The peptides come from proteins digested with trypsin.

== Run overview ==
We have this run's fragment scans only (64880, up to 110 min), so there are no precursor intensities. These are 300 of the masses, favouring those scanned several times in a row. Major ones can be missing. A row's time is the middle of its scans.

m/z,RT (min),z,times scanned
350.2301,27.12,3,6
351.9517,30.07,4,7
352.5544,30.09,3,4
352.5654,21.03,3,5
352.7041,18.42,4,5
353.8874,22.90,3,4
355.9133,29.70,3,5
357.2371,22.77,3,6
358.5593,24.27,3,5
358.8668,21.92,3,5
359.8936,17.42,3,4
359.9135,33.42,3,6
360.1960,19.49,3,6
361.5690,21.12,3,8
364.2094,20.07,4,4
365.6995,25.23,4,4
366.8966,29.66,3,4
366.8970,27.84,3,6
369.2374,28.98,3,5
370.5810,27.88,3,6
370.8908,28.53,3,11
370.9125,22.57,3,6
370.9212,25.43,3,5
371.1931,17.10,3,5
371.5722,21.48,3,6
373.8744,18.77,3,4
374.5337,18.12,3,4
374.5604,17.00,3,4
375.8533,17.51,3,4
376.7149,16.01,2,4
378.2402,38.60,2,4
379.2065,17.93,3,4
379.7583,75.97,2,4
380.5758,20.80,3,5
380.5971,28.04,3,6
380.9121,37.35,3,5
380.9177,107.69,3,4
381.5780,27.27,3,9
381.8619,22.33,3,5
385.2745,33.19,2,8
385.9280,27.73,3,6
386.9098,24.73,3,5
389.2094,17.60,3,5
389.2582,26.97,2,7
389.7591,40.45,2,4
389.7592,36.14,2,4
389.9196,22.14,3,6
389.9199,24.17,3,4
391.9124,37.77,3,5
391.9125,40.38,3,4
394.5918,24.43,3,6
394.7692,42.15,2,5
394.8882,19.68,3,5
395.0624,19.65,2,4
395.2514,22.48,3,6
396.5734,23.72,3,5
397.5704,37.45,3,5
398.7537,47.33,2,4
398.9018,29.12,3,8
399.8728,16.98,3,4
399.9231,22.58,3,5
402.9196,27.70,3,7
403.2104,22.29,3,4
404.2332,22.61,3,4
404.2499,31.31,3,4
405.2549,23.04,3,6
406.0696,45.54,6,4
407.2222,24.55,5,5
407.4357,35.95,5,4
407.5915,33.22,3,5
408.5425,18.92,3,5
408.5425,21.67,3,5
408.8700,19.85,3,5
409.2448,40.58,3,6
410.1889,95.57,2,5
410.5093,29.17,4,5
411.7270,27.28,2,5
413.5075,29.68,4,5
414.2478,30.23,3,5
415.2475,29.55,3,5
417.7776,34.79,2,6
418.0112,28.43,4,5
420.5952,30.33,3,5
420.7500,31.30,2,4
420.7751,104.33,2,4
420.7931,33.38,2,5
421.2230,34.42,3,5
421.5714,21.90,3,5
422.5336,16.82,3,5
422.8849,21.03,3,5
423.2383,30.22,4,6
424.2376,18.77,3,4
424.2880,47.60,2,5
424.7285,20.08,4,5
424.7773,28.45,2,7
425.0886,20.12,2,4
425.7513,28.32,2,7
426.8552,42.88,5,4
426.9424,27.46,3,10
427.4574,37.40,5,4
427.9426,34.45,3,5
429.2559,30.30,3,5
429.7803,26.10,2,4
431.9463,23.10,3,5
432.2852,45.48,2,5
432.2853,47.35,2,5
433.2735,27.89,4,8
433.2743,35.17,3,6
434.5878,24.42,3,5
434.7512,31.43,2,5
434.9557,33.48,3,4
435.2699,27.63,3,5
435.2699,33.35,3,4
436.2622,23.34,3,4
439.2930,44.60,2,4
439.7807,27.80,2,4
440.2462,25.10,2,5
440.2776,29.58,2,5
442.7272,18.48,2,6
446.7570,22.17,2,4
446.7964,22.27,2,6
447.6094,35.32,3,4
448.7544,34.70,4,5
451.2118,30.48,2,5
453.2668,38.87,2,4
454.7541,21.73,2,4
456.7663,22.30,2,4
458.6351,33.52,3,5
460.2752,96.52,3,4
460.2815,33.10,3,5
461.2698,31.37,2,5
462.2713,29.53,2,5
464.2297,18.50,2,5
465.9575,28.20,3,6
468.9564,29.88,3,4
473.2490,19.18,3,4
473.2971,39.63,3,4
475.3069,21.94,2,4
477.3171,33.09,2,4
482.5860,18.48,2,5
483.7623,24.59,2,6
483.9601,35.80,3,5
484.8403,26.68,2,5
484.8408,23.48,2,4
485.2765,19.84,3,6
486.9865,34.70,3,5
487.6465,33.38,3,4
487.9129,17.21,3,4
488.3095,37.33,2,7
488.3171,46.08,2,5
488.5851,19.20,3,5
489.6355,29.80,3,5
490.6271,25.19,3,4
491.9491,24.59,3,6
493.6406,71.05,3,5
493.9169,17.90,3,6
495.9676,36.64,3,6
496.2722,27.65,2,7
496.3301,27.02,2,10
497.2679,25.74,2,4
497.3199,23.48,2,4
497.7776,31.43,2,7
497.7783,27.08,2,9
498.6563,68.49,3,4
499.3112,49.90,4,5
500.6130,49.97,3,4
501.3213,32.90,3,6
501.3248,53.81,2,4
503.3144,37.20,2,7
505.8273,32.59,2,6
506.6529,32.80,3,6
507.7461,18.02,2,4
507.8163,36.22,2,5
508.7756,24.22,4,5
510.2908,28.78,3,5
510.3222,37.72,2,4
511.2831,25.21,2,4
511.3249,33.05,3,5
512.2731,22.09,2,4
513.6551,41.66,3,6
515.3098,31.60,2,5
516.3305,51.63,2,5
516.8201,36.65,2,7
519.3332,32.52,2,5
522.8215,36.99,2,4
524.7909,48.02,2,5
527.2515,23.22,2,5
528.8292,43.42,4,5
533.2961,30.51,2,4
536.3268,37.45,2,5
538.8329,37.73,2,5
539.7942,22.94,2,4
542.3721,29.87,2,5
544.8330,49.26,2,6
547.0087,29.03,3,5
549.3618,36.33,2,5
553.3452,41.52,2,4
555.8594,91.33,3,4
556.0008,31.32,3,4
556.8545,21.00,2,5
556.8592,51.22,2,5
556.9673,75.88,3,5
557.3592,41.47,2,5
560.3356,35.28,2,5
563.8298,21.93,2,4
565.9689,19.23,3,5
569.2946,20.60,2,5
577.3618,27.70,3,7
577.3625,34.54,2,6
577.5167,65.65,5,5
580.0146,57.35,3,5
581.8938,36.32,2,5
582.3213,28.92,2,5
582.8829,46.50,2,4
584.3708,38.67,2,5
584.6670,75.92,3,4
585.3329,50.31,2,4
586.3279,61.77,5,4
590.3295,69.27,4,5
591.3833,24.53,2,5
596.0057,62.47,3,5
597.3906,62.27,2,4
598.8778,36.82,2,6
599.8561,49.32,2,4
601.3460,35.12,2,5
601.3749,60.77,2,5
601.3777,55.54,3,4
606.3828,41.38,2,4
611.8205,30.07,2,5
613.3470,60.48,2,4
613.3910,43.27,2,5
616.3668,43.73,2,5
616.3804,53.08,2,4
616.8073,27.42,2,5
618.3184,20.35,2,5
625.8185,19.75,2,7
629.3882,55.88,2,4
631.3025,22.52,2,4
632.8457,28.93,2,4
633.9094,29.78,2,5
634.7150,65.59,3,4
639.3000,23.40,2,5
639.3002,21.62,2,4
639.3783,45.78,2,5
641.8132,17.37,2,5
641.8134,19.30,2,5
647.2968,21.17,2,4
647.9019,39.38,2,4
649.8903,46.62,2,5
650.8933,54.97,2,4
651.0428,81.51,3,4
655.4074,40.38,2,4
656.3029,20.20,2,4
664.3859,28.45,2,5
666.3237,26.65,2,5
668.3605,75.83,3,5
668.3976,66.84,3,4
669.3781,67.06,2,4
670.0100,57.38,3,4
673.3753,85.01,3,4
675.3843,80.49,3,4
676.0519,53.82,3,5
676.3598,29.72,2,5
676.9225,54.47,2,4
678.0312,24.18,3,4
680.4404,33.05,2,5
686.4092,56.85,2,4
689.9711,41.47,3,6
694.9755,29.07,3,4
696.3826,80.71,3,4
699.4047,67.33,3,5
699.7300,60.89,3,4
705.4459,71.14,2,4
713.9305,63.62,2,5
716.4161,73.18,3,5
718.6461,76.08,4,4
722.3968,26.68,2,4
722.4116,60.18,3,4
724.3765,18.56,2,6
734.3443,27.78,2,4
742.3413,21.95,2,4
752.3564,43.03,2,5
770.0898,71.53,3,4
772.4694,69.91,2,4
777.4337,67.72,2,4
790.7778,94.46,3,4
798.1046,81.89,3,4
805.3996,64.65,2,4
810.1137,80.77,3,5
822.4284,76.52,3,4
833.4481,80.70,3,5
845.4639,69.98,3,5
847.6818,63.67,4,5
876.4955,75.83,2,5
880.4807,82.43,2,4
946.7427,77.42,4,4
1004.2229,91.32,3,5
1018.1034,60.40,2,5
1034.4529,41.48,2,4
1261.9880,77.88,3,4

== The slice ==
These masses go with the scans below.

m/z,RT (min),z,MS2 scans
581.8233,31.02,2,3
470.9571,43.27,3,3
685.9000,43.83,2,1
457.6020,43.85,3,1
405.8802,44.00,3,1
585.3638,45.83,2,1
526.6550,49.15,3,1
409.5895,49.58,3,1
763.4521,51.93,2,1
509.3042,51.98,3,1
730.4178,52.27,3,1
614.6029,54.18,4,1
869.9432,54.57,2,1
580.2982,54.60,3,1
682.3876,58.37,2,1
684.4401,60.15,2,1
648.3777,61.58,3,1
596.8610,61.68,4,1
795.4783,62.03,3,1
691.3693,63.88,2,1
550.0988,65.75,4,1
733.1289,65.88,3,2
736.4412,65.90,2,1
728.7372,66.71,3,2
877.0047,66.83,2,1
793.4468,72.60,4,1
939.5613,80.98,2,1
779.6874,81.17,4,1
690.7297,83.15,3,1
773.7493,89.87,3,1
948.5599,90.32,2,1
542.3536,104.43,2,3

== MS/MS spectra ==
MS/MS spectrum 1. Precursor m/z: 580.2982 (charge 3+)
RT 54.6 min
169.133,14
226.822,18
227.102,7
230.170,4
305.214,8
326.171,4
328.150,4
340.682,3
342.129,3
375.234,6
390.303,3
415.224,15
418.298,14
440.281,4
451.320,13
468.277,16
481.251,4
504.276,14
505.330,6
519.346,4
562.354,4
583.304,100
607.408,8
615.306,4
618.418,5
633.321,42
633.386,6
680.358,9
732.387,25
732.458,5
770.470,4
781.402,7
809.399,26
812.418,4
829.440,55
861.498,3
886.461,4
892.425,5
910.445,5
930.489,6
Annotated peaks:
int(PE): 227.102
whole tag: 305.214
int(PVE): 326.171
int(PET): 328.150
int(DPE): 342.129
y3: 375.234
y7^2: 415.224
a1: 440.281
b1: 468.277
y4: 504.276
b2: 583.304
y5-18: 615.306
y5: 633.321
b3: 680.358
y6: 732.387
a4: 781.402
b4: 809.399
y7-17: 812.418
y7: 829.440
b5: 910.445
y8: 930.489
Peptide: [+304.2071]-YDPETPVEETVR
Estimated confidence: secure

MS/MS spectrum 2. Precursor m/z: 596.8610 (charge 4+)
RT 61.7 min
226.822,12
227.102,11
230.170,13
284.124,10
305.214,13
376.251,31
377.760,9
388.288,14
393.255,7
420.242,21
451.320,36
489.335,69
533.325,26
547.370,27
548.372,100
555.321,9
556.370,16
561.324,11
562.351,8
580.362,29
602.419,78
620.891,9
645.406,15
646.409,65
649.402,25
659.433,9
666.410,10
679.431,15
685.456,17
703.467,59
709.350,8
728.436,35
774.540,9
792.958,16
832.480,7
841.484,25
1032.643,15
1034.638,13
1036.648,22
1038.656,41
Annotated peaks:
int(PE): 227.102
int(PEG): 284.124
whole tag: 305.214
b1: 376.251
y1: 451.320
b2: 489.335
y4^2: 556.370
y10^3: 561.324
y2-18: 562.351
y2: 580.362
b3: 602.419
y5^2: 620.891
y6^2: 649.402
y3: 679.431
b4-18: 685.456
b4: 703.467
y8^2: 728.436
y9^2: 792.958
y10-18^2: 832.480
y10^2: 841.484
Peptide: [+304.2071]-ALLTPEGTGEK[+304.2071]VEK[+304.2071]
Estimated confidence: secure

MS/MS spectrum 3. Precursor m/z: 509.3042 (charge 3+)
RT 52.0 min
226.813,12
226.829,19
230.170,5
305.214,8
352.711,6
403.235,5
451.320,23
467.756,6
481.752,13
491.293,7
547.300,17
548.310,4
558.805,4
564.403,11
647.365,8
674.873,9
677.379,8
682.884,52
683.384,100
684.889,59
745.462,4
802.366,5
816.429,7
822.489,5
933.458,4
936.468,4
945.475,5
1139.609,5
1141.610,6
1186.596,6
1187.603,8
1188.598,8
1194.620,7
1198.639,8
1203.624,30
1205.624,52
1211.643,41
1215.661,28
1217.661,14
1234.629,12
Annotated peaks:
whole tag: 305.214
b3^2: 352.711
y4-17^2: 403.235
y1: 451.320
b5^2: 481.752
b1: 491.293
b2: 548.310
y2: 564.403
b4-17: 816.429
y4: 822.489
b5-17: 945.475
Peptide: [+304.2071]-WGREEIK[+304.2071]
Estimated confidence: probable

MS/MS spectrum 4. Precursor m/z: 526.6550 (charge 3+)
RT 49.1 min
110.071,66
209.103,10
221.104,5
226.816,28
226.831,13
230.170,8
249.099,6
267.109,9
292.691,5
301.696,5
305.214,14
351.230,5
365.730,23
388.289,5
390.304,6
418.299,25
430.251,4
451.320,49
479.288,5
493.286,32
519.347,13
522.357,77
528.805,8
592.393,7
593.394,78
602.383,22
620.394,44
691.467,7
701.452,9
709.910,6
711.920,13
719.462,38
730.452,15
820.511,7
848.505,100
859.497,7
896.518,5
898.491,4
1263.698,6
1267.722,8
Annotated peaks:
imm(H): 110.071
int(HA): 209.103
int(EH-18): 249.099
int(EH): 267.109
whole tag: 305.214
y4^2: 365.730
a1: 390.304
b1: 418.299
y5^2: 430.251
y1: 451.320
b6^2: 493.286
b2: 519.347
y2: 522.357
b7^2: 528.805
a3: 592.393
y3: 593.394
b3-18: 602.383
b3: 620.394
a4: 691.467
b4-18: 701.452
b4: 719.462
y4: 730.452
a5: 820.511
b5: 848.505
y5: 859.497
Peptide: [+304.2071]-ITTVEHAAK[+304.2071]
Estimated confidence: secure

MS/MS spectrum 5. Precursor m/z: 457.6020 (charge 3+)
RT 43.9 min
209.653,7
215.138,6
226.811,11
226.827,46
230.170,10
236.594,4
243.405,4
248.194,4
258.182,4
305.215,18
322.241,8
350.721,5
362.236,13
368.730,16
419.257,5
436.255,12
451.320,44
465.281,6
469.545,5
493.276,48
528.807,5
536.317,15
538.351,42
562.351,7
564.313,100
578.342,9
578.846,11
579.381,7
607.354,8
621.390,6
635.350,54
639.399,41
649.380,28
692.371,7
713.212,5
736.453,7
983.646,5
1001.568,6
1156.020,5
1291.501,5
Annotated peaks:
whole tag: 305.215
b1: 362.236
y4^2: 368.730
y1: 451.320
a2: 465.281
b2: 493.276
a3: 536.317
y2: 538.351
b3: 564.313
a4: 607.354
y3-18: 621.390
b4: 635.350
y3: 639.399
y4: 736.453
Peptide: [+304.2071]-GMAAPTSK[+304.2071]
Estimated confidence: secure

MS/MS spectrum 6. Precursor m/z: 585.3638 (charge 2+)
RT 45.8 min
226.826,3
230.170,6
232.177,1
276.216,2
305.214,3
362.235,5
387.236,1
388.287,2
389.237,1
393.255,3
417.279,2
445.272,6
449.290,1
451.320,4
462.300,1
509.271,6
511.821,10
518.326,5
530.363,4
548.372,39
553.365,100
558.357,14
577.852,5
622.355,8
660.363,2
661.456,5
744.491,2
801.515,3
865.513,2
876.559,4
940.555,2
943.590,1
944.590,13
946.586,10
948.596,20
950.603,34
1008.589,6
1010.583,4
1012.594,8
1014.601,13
Annotated peaks:
whole tag: 305.214
y1: 451.320
b5: 509.271
y2-18: 530.363
y2: 548.372
b6: 622.355
y3: 661.456
Peptide: SQVPPLPK[+304.2071]
Estimated confidence: outside chance

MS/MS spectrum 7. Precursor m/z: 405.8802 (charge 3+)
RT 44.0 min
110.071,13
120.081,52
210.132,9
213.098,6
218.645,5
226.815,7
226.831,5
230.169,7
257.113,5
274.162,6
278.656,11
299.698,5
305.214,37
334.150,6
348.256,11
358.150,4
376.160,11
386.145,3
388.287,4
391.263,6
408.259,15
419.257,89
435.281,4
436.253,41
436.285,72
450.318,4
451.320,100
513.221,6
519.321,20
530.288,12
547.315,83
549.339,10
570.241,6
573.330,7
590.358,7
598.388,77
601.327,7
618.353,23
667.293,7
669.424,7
Annotated peaks:
imm(H): 110.071
y2: 213.098
y4^2: 257.113
whole tag: 305.214
y6^2: 334.150
y3-18: 358.150
y3: 376.160
a1: 408.259
b1: 436.253
y4: 513.221
b2: 549.339
y5: 570.241
y6: 667.293
Peptide: [+304.2071]-MIPGHYGH
Estimated confidence: secure

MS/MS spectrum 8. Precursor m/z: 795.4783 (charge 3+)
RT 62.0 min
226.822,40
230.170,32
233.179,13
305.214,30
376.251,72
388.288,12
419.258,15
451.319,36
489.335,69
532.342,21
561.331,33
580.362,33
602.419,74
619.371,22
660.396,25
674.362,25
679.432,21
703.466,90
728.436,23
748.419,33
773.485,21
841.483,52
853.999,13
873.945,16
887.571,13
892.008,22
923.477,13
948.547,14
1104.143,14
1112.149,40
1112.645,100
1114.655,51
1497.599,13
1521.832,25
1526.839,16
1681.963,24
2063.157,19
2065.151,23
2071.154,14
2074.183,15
Same neutral mass as scan 2, in a different charge state and at about the same time. Recurring here: scan 2's b2, b3, b4, y1, y2, y3, y8^2 and y10^2.
Annotated peaks:
whole tag: 305.214
b1: 376.251
y1: 451.319
b2: 489.335
y2: 580.362
b3: 602.419
int(GEK[+304.2071]): 619.371
y3: 679.432
b4: 703.466
y8^2: 728.436
y10^2: 841.483
y11^2: 892.008
y12^2: 948.547
y10: 1681.963
Peptide: [+304.2071]-ALLTPEGTGEK[+304.2071]VEK[+304.2071]
Estimated confidence: secure

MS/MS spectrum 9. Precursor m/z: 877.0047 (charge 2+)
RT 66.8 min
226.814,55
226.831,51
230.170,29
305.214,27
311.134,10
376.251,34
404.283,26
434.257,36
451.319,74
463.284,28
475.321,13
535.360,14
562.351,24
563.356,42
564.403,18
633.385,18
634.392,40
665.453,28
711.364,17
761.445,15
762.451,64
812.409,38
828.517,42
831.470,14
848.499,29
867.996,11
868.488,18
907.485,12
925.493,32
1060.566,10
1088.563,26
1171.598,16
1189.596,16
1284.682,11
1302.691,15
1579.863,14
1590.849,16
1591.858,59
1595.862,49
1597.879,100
Annotated peaks:
whole tag: 305.214
b1: 434.257
y1: 451.319
y2: 564.403
y3: 665.453
b3: 711.364
b4: 812.409
y4: 828.517
prec-18^2: 867.996
prec-17^2: 868.488
b5-18: 907.485
b5: 925.493
a6: 1060.566
b6: 1088.563
b7-18: 1171.598
b7: 1189.596
b8-18: 1284.682
b8: 1302.691
Peptide: [+304.2071]-EYNTIYTIK[+304.2071]
Estimated confidence: secure

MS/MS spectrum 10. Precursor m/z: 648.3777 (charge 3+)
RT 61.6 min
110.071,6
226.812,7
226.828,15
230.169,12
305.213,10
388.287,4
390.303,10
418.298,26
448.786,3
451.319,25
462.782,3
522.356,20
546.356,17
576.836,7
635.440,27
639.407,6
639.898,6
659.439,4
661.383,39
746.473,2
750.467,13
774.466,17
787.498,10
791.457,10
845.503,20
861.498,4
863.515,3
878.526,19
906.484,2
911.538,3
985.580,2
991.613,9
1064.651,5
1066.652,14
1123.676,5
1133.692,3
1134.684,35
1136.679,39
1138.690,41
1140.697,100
Annotated peaks:
imm(H): 110.071
whole tag: 305.213
a1: 390.303
b1: 418.298
y1: 451.319
b5^2: 462.782
b2: 546.356
b7^2: 576.836
b3: 659.439
b4: 787.498
y4: 791.457
y5: 906.484
Peptide: [+304.2071]-LQLQHLDPENK[+304.2071]
Estimated confidence: secure

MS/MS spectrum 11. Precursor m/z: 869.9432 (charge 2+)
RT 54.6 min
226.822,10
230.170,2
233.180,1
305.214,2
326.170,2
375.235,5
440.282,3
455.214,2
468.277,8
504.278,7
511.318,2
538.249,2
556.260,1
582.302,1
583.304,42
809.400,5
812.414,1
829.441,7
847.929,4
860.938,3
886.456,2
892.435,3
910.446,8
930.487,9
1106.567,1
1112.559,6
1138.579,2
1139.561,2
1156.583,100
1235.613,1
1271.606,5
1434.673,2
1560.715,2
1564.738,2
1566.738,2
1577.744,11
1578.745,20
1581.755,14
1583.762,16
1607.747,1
The same neutral mass as scan 1, in a different charge state and at about the same time. Shared peaks include that scan's b1, b2, b4, b5, y3, y4, y7 and y8.
Annotated peaks:
whole tag: 305.214
int(PVE): 326.170
y3: 375.235
a1: 440.282
int(PVEE): 455.214
b1: 468.277
y4: 504.278
int(PVEET): 556.260
b2: 583.304
b4: 809.400
y7-17: 812.414
y7: 829.441
prec-18^2: 860.938
b5-18: 892.435
b5: 910.446
y8: 930.487
b7: 1106.567
y10-18: 1138.579
y10-17: 1139.561
y10: 1156.583
b8: 1235.613
y11: 1271.606
Peptide: [+304.2071]-YDPETPVEETVR
Estimated confidence: secure

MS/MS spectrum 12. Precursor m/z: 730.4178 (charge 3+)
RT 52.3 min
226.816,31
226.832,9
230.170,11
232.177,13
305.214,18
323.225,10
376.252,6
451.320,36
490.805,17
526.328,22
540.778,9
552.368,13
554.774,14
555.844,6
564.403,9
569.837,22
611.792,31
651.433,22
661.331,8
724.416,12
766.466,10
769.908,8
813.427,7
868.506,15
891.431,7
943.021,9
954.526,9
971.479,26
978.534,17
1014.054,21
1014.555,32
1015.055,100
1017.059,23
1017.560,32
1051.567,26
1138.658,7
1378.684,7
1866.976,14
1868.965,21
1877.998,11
Annotated peaks:
whole tag: 305.214
y1: 451.320
b3^2: 490.805
b4^2: 526.328
y2: 564.403
b5^2: 569.837
y3: 651.433
y10-17^2: 661.331
prec-18^3: 724.416
y4: 766.466
b9^2: 769.908
b10^2: 813.427
y6: 954.526
y7: 1051.567
b5: 1138.658
Peptide: [+304.2071]-K[+304.2071]NEASPGMDSLK[+304.2071]
Estimated confidence: secure

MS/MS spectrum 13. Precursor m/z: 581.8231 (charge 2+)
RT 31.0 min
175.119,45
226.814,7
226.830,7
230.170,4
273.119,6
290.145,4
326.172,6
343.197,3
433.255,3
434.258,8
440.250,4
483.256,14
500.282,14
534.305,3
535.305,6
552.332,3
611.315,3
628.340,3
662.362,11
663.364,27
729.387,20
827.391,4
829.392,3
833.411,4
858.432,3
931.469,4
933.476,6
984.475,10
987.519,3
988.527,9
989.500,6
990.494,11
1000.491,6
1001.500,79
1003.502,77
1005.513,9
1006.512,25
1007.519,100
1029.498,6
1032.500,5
Annotated peaks:
y1: 175.119
y2-17: 273.119
y2: 290.145
int(PID): 326.172
b1: 434.258
int(TQPI): 440.250
y4-17: 483.256
y4: 500.282
b2: 535.305
y5-17: 611.315
y5: 628.340
b3: 663.364
y6: 729.387
b6: 988.527
Peptide: [+304.2071]-ETQPIDR
Estimated confidence: secure

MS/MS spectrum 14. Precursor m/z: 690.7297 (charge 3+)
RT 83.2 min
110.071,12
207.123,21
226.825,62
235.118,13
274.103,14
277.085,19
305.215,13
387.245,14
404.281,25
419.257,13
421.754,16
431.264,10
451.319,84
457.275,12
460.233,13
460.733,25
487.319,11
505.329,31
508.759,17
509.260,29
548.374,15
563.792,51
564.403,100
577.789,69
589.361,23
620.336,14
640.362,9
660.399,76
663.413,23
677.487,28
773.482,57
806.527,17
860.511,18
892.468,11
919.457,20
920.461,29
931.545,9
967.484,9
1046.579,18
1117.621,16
Annotated peaks:
int(SAD): 274.103
int(M[+15.9949]E): 277.085
whole tag: 305.215
b1: 419.257
y1: 451.319
y2: 564.403
b3: 589.361
b4: 660.399
y3: 677.487
b5: 773.482
y4: 806.527
b6: 860.511
b7: 931.545
b8: 1046.579
b9: 1117.621
Peptide: [+304.2071]-NIGAISADAM[+15.9949]EILK[+304.2071]
Estimated confidence: secure

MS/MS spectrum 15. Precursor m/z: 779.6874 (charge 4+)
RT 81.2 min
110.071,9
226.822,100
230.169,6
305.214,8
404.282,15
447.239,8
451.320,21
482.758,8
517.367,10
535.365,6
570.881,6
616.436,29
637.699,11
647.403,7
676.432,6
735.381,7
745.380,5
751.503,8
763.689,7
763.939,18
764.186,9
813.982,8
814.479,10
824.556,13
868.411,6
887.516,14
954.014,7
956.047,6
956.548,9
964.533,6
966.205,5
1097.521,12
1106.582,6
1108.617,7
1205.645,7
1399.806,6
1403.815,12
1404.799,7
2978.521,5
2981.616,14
Annotated peaks:
imm(H): 110.071
whole tag: 305.214
y1: 451.320
y4^2: 535.365
y5^2: 570.881
y11^3: 637.699
prec-64^4: 763.689
prec-64^4 iso1: 763.939
prec-64^4 iso2: 764.186
y9^2: 813.982
y9^2 iso1: 814.479
y10^2: 887.516
y11^2: 956.047
y11^2 iso1: 956.548
b9: 1106.582
b10: 1205.645
Peptide: [+304.2071]-AM[+15.9949]IEAGAAAVHFEDQ[+0.9840]LASVK[+304.2071]K[+304.2071]
Estimated confidence: probable

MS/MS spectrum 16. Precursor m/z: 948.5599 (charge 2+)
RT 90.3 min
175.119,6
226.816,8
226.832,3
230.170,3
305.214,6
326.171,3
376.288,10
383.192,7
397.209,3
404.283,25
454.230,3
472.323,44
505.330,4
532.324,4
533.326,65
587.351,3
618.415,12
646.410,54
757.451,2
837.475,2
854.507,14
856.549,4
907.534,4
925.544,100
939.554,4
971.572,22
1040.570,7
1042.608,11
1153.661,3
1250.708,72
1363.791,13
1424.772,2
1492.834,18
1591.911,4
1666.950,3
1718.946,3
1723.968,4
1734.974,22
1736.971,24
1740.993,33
Annotated peaks:
y1: 175.119
whole tag: 305.214
int(PID): 326.171
a1: 376.288
int(PGID): 383.192
int(PIDA): 397.209
b1: 404.283
int(PGIDA): 454.230
y4: 472.323
a2: 505.330
b2: 533.326
y5: 587.351
a3: 618.415
b3: 646.410
y7: 757.451
y8-17: 837.475
y8: 854.507
b5: 856.549
y9-18: 907.534
y9: 925.544
prec-18^2: 939.554
b6: 971.572
y10: 1040.570
b7: 1042.608
y11: 1153.661
y12: 1250.708
y13: 1363.791
y14: 1492.834
Peptide: [+304.2071]-VEIPIDAPGIDALLR
Estimated confidence: secure

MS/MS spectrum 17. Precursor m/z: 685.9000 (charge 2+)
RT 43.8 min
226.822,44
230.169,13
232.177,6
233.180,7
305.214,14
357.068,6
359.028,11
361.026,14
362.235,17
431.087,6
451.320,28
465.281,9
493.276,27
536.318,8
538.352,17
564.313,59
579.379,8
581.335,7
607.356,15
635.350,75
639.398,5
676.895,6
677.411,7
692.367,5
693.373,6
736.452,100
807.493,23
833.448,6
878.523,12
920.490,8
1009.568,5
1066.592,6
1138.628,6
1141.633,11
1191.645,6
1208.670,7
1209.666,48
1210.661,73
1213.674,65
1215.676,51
The same neutral mass as scan 5, in a different charge state and at about the same time. Recurring here: that scan's b1, b2, b3, b4, y1, y2, y3 and y4.
Annotated peaks:
whole tag: 305.214
b1: 362.235
y1: 451.320
a2: 465.281
b2: 493.276
a3: 536.318
y2: 538.352
b3: 564.313
a4: 607.356
b4: 635.350
y3: 639.398
prec-18^2: 676.895
y4: 736.452
y5: 807.493
b6: 833.448
y6: 878.523
b7: 920.490
y7: 1009.568
Peptide: [+304.2071]-GMAAPTSK[+304.2071]
Estimated confidence: secure

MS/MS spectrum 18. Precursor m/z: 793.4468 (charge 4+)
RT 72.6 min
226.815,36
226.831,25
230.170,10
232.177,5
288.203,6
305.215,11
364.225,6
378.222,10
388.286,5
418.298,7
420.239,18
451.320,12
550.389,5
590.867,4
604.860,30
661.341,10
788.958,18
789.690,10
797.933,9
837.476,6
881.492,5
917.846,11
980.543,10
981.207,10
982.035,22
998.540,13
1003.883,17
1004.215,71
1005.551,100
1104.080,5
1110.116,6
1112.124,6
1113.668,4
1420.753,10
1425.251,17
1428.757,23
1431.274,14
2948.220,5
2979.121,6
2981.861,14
Annotated peaks:
whole tag: 305.215
b1: 420.239
b5^2: 604.860
y5: 661.341
y10^2: 788.958
b9^2: 797.933
b14^3: 837.476
y18^3: 917.846
y14^2: 982.035
Peptide: [+304.2071]-DLK[+304.2071]NEPSSDK[+304.2071]LEQIMNIQR
Estimated confidence: uncertain

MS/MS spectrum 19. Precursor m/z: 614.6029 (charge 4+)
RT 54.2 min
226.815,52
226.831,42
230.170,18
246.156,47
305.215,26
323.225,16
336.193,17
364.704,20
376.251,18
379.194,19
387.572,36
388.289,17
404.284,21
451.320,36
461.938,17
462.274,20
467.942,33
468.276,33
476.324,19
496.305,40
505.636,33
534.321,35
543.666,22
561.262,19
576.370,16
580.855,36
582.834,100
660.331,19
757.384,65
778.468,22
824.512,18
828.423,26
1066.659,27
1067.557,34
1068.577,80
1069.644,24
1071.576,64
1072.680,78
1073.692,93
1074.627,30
Annotated peaks:
y2: 246.156
whole tag: 305.215
b4^2: 336.193
b5^2: 364.704
b1: 376.251
y7^2: 379.194
b6^3: 387.572
b9^3: 467.942
b9^3 iso1: 468.276
b10^3: 505.636
b3: 534.321
y5: 561.262
b6^2: 580.855
y6: 660.331
y7: 757.384
y8: 828.423
Peptide: [+304.2071]-ASAHGK[+304.2071]PSGILAPVEADAR
Estimated confidence: secure

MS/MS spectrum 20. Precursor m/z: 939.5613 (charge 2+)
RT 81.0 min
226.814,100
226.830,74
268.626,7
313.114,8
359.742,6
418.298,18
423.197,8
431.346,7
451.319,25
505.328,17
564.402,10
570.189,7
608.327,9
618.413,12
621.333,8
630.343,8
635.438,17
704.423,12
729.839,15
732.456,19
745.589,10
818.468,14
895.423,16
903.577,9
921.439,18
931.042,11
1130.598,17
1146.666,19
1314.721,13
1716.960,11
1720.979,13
Annotated peaks:
b1: 418.298
y1: 451.319
b2: 505.328
y2: 564.402
b3: 618.413
y3: 635.438
b4: 732.456
prec-17^2: 931.042
b8: 1130.598
y8: 1146.666
b10: 1314.721
Peptide: [+304.2071]-LSINPADDIALK[+304.2071]
Estimated confidence: secure

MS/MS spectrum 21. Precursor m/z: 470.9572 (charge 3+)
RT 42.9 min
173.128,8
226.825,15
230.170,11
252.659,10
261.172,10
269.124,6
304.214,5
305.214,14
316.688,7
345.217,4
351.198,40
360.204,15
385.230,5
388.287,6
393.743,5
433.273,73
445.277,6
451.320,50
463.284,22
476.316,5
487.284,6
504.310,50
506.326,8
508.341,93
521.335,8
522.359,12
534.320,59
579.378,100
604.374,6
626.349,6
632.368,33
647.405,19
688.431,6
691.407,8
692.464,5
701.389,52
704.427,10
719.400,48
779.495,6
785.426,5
Annotated peaks:
whole tag: 305.214
b1: 433.273
y6-18^2: 445.277
y1: 451.320
a2: 476.316
b2-17: 487.284
b2: 504.310
y2: 508.341
y3: 579.378
a3: 604.374
b3: 632.368
a4: 691.407
y4: 692.464
b4-18: 701.389
b4: 719.400
y5: 779.495
Peptide: [+304.2071]-QAQSLAGK[+304.2071]
Estimated confidence: secure

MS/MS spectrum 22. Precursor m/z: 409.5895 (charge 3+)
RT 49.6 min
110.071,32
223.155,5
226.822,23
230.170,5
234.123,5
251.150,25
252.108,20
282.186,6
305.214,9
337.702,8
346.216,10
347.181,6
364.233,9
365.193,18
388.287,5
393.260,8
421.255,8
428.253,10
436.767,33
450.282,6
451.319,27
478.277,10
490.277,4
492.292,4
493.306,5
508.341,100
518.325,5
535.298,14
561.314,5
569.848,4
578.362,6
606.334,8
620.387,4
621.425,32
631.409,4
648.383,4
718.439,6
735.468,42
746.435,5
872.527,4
Annotated peaks:
imm(H): 110.071
int(LH-28): 223.155
int(LH): 251.150
int(HN): 252.108
whole tag: 305.214
int(LLH): 364.233
int(LHN): 365.193
int(GLLH): 421.255
y5-17^2: 428.253
y5^2: 436.767
y1: 451.319
int(LLHN): 478.277
b5: 492.292
y6^2: 493.306
y2: 508.341
y8-17^2: 569.848
y8^2: 578.362
b6: 606.334
y3: 621.425
y4-17: 718.439
y4: 735.468
y5: 872.527
Peptide: AGLLHNIGK[+304.2071]
Estimated confidence: secure

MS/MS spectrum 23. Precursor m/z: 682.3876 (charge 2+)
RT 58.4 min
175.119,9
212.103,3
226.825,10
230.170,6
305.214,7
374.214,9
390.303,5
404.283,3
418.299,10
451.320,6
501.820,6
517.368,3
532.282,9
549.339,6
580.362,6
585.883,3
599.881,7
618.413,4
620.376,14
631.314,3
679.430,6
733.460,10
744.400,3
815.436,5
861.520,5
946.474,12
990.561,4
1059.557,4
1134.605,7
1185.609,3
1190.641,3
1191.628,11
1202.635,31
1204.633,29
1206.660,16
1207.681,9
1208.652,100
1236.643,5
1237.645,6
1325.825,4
Annotated peaks:
y1: 175.119
whole tag: 305.214
y3: 374.214
a1: 390.303
b1: 418.299
b2: 549.339
b3: 620.376
y5: 631.314
b4: 733.460
y6: 744.400
y7: 815.436
b5: 861.520
y8: 946.474
b6: 990.561
Peptide: [+304.2071]-LMAIQEQAR
Estimated confidence: secure

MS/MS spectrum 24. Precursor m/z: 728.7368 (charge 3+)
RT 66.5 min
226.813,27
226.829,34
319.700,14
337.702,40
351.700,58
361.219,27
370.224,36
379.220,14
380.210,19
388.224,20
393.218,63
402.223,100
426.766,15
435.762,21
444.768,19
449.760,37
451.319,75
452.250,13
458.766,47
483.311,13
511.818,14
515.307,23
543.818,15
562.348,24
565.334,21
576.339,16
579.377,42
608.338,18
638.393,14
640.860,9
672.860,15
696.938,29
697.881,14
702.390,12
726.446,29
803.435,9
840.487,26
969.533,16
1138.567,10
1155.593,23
Annotated peaks:
b3^2: 351.700
b4-18^2: 393.218
b4^2: 402.223
b5-18^2: 449.760
y1: 451.319
b1: 452.250
b5^2: 458.766
b6^2: 515.307
b7^2: 543.818
y2-17: 562.348
b2: 565.334
y2: 579.377
b8^2: 608.338
b3-64: 638.393
b9^2: 672.860
b3: 702.390
y3: 726.446
b4: 803.435
y4: 840.487
y5: 969.533
y7-17: 1138.567
y7: 1155.593
Peptide: [+304.2071]-M[+15.9949]IHTLLGEENFQK[+304.2071]
Estimated confidence: secure

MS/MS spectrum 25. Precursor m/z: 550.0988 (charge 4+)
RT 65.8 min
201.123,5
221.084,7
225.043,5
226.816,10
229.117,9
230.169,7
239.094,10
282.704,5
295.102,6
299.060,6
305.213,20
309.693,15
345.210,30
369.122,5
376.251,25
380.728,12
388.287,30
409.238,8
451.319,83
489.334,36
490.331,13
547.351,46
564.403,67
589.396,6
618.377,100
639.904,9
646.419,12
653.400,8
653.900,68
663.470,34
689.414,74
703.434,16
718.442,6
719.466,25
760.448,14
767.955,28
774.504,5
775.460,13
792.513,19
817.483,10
Annotated peaks:
int(VE-28): 201.123
int(VE): 229.117
y2^2: 282.704
whole tag: 305.213
b1: 376.251
y1: 451.319
b2: 489.334
int(GK[+304.2071]): 490.331
int(GGK[+304.2071]): 547.351
y2: 564.403
int(GK[+304.2071]V): 589.396
b3: 618.377
int(GGK[+304.2071]V): 646.419
b8^2: 653.900
y3: 663.470
b4: 689.414
b9^2: 703.434
int(GK[+304.2071]VE): 718.442
y8^2: 719.466
b5: 760.448
b10^2: 767.955
y4-18: 774.504
y4: 792.513
Peptide: [+304.2071]-AIEAAGGK[+304.2071]VEVIK[+304.2071]
Estimated confidence: secure

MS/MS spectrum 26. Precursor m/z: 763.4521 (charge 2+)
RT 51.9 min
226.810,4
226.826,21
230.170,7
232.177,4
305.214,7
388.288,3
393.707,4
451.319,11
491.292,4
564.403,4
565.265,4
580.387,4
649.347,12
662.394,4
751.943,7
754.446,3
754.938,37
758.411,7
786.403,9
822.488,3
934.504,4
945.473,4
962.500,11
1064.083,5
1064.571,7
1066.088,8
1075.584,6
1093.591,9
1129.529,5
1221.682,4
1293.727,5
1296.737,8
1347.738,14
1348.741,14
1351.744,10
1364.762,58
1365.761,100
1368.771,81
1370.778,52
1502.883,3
The same neutral mass as scan 3, in a different charge state and at about the same time. Shared peaks include scan 3's b1, y1, y2 and y4.
Annotated peaks:
whole tag: 305.214
y1: 451.319
b1: 491.292
y2: 564.403
prec-18^2: 754.446
prec-17^2: 754.938
y4: 822.488
a5: 934.504
b5-17: 945.473
b5: 962.500
b6: 1075.584
Peptide: [+304.2071]-WGREEIK[+304.2071]
Estimated confidence: probable
Probably co-isolated: [+304.2071]-GGTEHPMDLYK[+304.2071]K[+304.2071], 3+, precursor 763.43. Ions: b4 649.347, b5 786.403, b8 1129.529, y7 1502.883

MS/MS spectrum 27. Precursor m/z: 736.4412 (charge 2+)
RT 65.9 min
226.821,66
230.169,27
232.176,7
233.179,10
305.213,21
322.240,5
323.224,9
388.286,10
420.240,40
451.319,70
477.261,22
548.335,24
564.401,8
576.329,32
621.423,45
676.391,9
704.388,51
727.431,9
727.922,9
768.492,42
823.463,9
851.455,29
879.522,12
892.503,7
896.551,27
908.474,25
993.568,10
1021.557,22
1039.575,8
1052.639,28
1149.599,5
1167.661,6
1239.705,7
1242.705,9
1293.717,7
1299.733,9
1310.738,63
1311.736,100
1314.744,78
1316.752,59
Annotated peaks:
whole tag: 305.213
b1: 420.240
y1: 451.319
b2: 477.261
a3: 548.335
y2: 564.401
b3: 576.329
y3: 621.423
a4: 676.391
b4: 704.388
prec-18^2: 727.431
prec-17^2: 727.922
y4: 768.492
a5: 823.463
b5: 851.455
y5-17: 879.522
y5: 896.551
b6: 908.474
a7: 993.568
b7: 1021.557
y7: 1052.639
Peptide: [+304.2071]-DGVQFGLK[+304.2071]
Estimated confidence: secure

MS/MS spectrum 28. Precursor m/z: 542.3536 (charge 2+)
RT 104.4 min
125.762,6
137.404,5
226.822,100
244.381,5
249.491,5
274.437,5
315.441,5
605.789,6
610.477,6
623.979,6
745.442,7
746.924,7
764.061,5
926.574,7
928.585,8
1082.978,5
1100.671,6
Annotated peaks: none made
Peptide: unknown

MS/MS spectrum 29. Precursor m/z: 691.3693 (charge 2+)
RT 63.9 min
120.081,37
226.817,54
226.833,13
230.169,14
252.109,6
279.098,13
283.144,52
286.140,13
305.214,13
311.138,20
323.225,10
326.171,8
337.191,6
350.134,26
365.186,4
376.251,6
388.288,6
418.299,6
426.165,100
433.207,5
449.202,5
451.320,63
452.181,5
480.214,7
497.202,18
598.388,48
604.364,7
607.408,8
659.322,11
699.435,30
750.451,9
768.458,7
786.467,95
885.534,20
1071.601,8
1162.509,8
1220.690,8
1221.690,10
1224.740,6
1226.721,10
Annotated peaks:
imm(F): 120.081
int(YD): 279.098
a2: 283.144
int(DAV): 286.140
whole tag: 305.214
b2: 311.138
int(YDA): 350.134
b3: 426.165
int(YDAV): 449.202
y1: 451.320
b4: 497.202
y2: 598.388
y3: 699.435
y4-18: 768.458
y4: 786.467
y5: 885.534
y7: 1071.601
Peptide: FYDAVSTFK[+304.2071]
Estimated confidence: secure

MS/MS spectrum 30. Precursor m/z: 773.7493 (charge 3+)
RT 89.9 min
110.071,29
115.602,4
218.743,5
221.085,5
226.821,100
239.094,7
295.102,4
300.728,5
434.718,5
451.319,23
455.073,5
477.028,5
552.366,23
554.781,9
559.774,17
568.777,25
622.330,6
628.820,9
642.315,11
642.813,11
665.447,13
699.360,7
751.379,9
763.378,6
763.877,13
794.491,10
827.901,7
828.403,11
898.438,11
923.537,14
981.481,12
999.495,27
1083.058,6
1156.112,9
Annotated peaks:
imm(H): 110.071
y1: 451.319
y2: 552.366
b7-18^2: 559.774
b7^2: 568.777
b3: 622.330
b8^2: 642.315
b8^2 iso1: 642.813
y3: 665.447
b4: 751.379
b10^2: 763.378
y4: 794.491
b11^2: 827.901
b11^2 iso1: 828.403
b5: 898.438
y5: 923.537
b6-18: 981.481
b6: 999.495
Peptide: [+304.2071]-TSEEFTHFLEELTK[+304.2071]
Estimated confidence: secure

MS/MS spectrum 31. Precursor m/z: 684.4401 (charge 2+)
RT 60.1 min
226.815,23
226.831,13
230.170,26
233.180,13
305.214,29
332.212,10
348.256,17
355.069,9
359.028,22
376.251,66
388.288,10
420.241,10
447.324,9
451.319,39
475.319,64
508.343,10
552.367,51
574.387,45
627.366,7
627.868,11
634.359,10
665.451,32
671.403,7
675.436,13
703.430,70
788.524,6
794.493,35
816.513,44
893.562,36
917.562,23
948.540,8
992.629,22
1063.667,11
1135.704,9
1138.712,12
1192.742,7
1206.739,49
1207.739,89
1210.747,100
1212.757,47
Annotated peaks:
whole tag: 305.214
a1: 348.256
b1: 376.251
a2: 447.324
y1: 451.319
b2: 475.319
y2: 552.367
b3: 574.387
y3: 665.451
prec-18^2: 675.436
b4: 703.430
a5: 788.524
y4: 794.493
b5: 816.513
y5: 893.562
b6: 917.562
y6: 992.629
Peptide: [+304.2071]-AVVEITK[+304.2071]
Estimated confidence: secure

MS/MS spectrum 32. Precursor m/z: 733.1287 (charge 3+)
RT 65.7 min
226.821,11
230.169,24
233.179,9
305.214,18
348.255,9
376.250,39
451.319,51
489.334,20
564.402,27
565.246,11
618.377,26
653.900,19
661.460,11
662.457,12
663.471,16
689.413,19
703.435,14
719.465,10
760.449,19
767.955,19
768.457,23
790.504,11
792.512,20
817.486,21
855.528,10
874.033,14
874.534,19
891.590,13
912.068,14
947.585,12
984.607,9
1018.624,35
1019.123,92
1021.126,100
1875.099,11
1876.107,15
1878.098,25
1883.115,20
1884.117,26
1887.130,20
The same neutral mass as scan 25, at another charge and at about the same time. The peaks in common include that scan's b8^2, b9^2, b10^2, y1, y2, y3, y4 and y8^2.
Annotated peaks:
whole tag: 305.214
a1: 348.255
b1: 376.250
y1: 451.319
b2: 489.334
y2: 564.402
b3: 618.377
b8^2: 653.900
y3: 663.471
b4: 689.413
b9^2: 703.435
y8^2: 719.465
b5: 760.449
b10^2: 767.955
b10^2 iso1: 768.457
y10^2: 790.504
y4: 792.512
b12^2: 874.033
b12^2 iso1: 874.534
Peptide: [+304.2071]-AIEAAGGK[+304.2071]VEVIK[+304.2071]
Estimated confidence: secure

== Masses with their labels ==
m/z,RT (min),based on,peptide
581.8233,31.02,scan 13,[+304.2071]-ETQPIDR
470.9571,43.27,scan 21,[+304.2071]-QAQSLAGK[+304.2071]
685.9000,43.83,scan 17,[+304.2071]-GMAAPTSK[+304.2071]
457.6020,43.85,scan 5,[+304.2071]-GMAAPTSK[+304.2071]
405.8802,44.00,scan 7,[+304.2071]-MIPGHYGH
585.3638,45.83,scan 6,SQVPPLPK[+304.2071] (only a guess)
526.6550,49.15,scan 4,[+304.2071]-ITTVEHAAK[+304.2071]
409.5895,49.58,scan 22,AGLLHNIGK[+304.2071]
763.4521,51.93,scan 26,[+304.2071]-WGREEIK[+304.2071]
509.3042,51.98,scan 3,[+304.2071]-WGREEIK[+304.2071]
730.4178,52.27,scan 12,[+304.2071]-K[+304.2071]NEASPGMDSLK[+304.2071]
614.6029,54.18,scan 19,[+304.2071]-ASAHGK[+304.2071]PSGILAPVEADAR
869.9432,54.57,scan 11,[+304.2071]-YDPETPVEETVR
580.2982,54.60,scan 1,[+304.2071]-YDPETPVEETVR
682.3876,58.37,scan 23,[+304.2071]-LMAIQEQAR
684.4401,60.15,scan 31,[+304.2071]-AVVEITK[+304.2071]
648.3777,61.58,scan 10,[+304.2071]-LQLQHLDPENK[+304.2071]
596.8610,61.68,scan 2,[+304.2071]-ALLTPEGTGEK[+304.2071]VEK[+304.2071]
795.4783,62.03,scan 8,[+304.2071]-ALLTPEGTGEK[+304.2071]VEK[+304.2071]
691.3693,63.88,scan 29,FYDAVSTFK[+304.2071]
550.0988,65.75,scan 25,[+304.2071]-AIEAAGGK[+304.2071]VEVIK[+304.2071]
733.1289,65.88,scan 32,[+304.2071]-AIEAAGGK[+304.2071]VEVIK[+304.2071]
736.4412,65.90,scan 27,[+304.2071]-DGVQFGLK[+304.2071]
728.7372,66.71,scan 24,[+304.2071]-M[+15.9949]IHTLLGEENFQK[+304.2071]
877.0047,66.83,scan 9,[+304.2071]-EYNTIYTIK[+304.2071]
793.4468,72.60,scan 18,[+304.2071]-DLK[+304.2071]NEPSSDK[+304.2071]LEQIMNIQR (uncertain)
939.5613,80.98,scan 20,[+304.2071]-LSINPADDIALK[+304.2071]
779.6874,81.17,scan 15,[+304.2071]-AM[+15.9949]IEAGAAAVHFEDQ[+0.9840]LASVK[+304.2071]K[+304.2071]
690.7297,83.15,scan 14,[+304.2071]-NIGAISADAM[+15.9949]EILK[+304.2071]
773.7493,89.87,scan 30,[+304.2071]-TSEEFTHFLEELTK[+304.2071]
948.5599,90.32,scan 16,[+304.2071]-VEIPIDAPGIDALLR
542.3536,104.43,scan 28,no label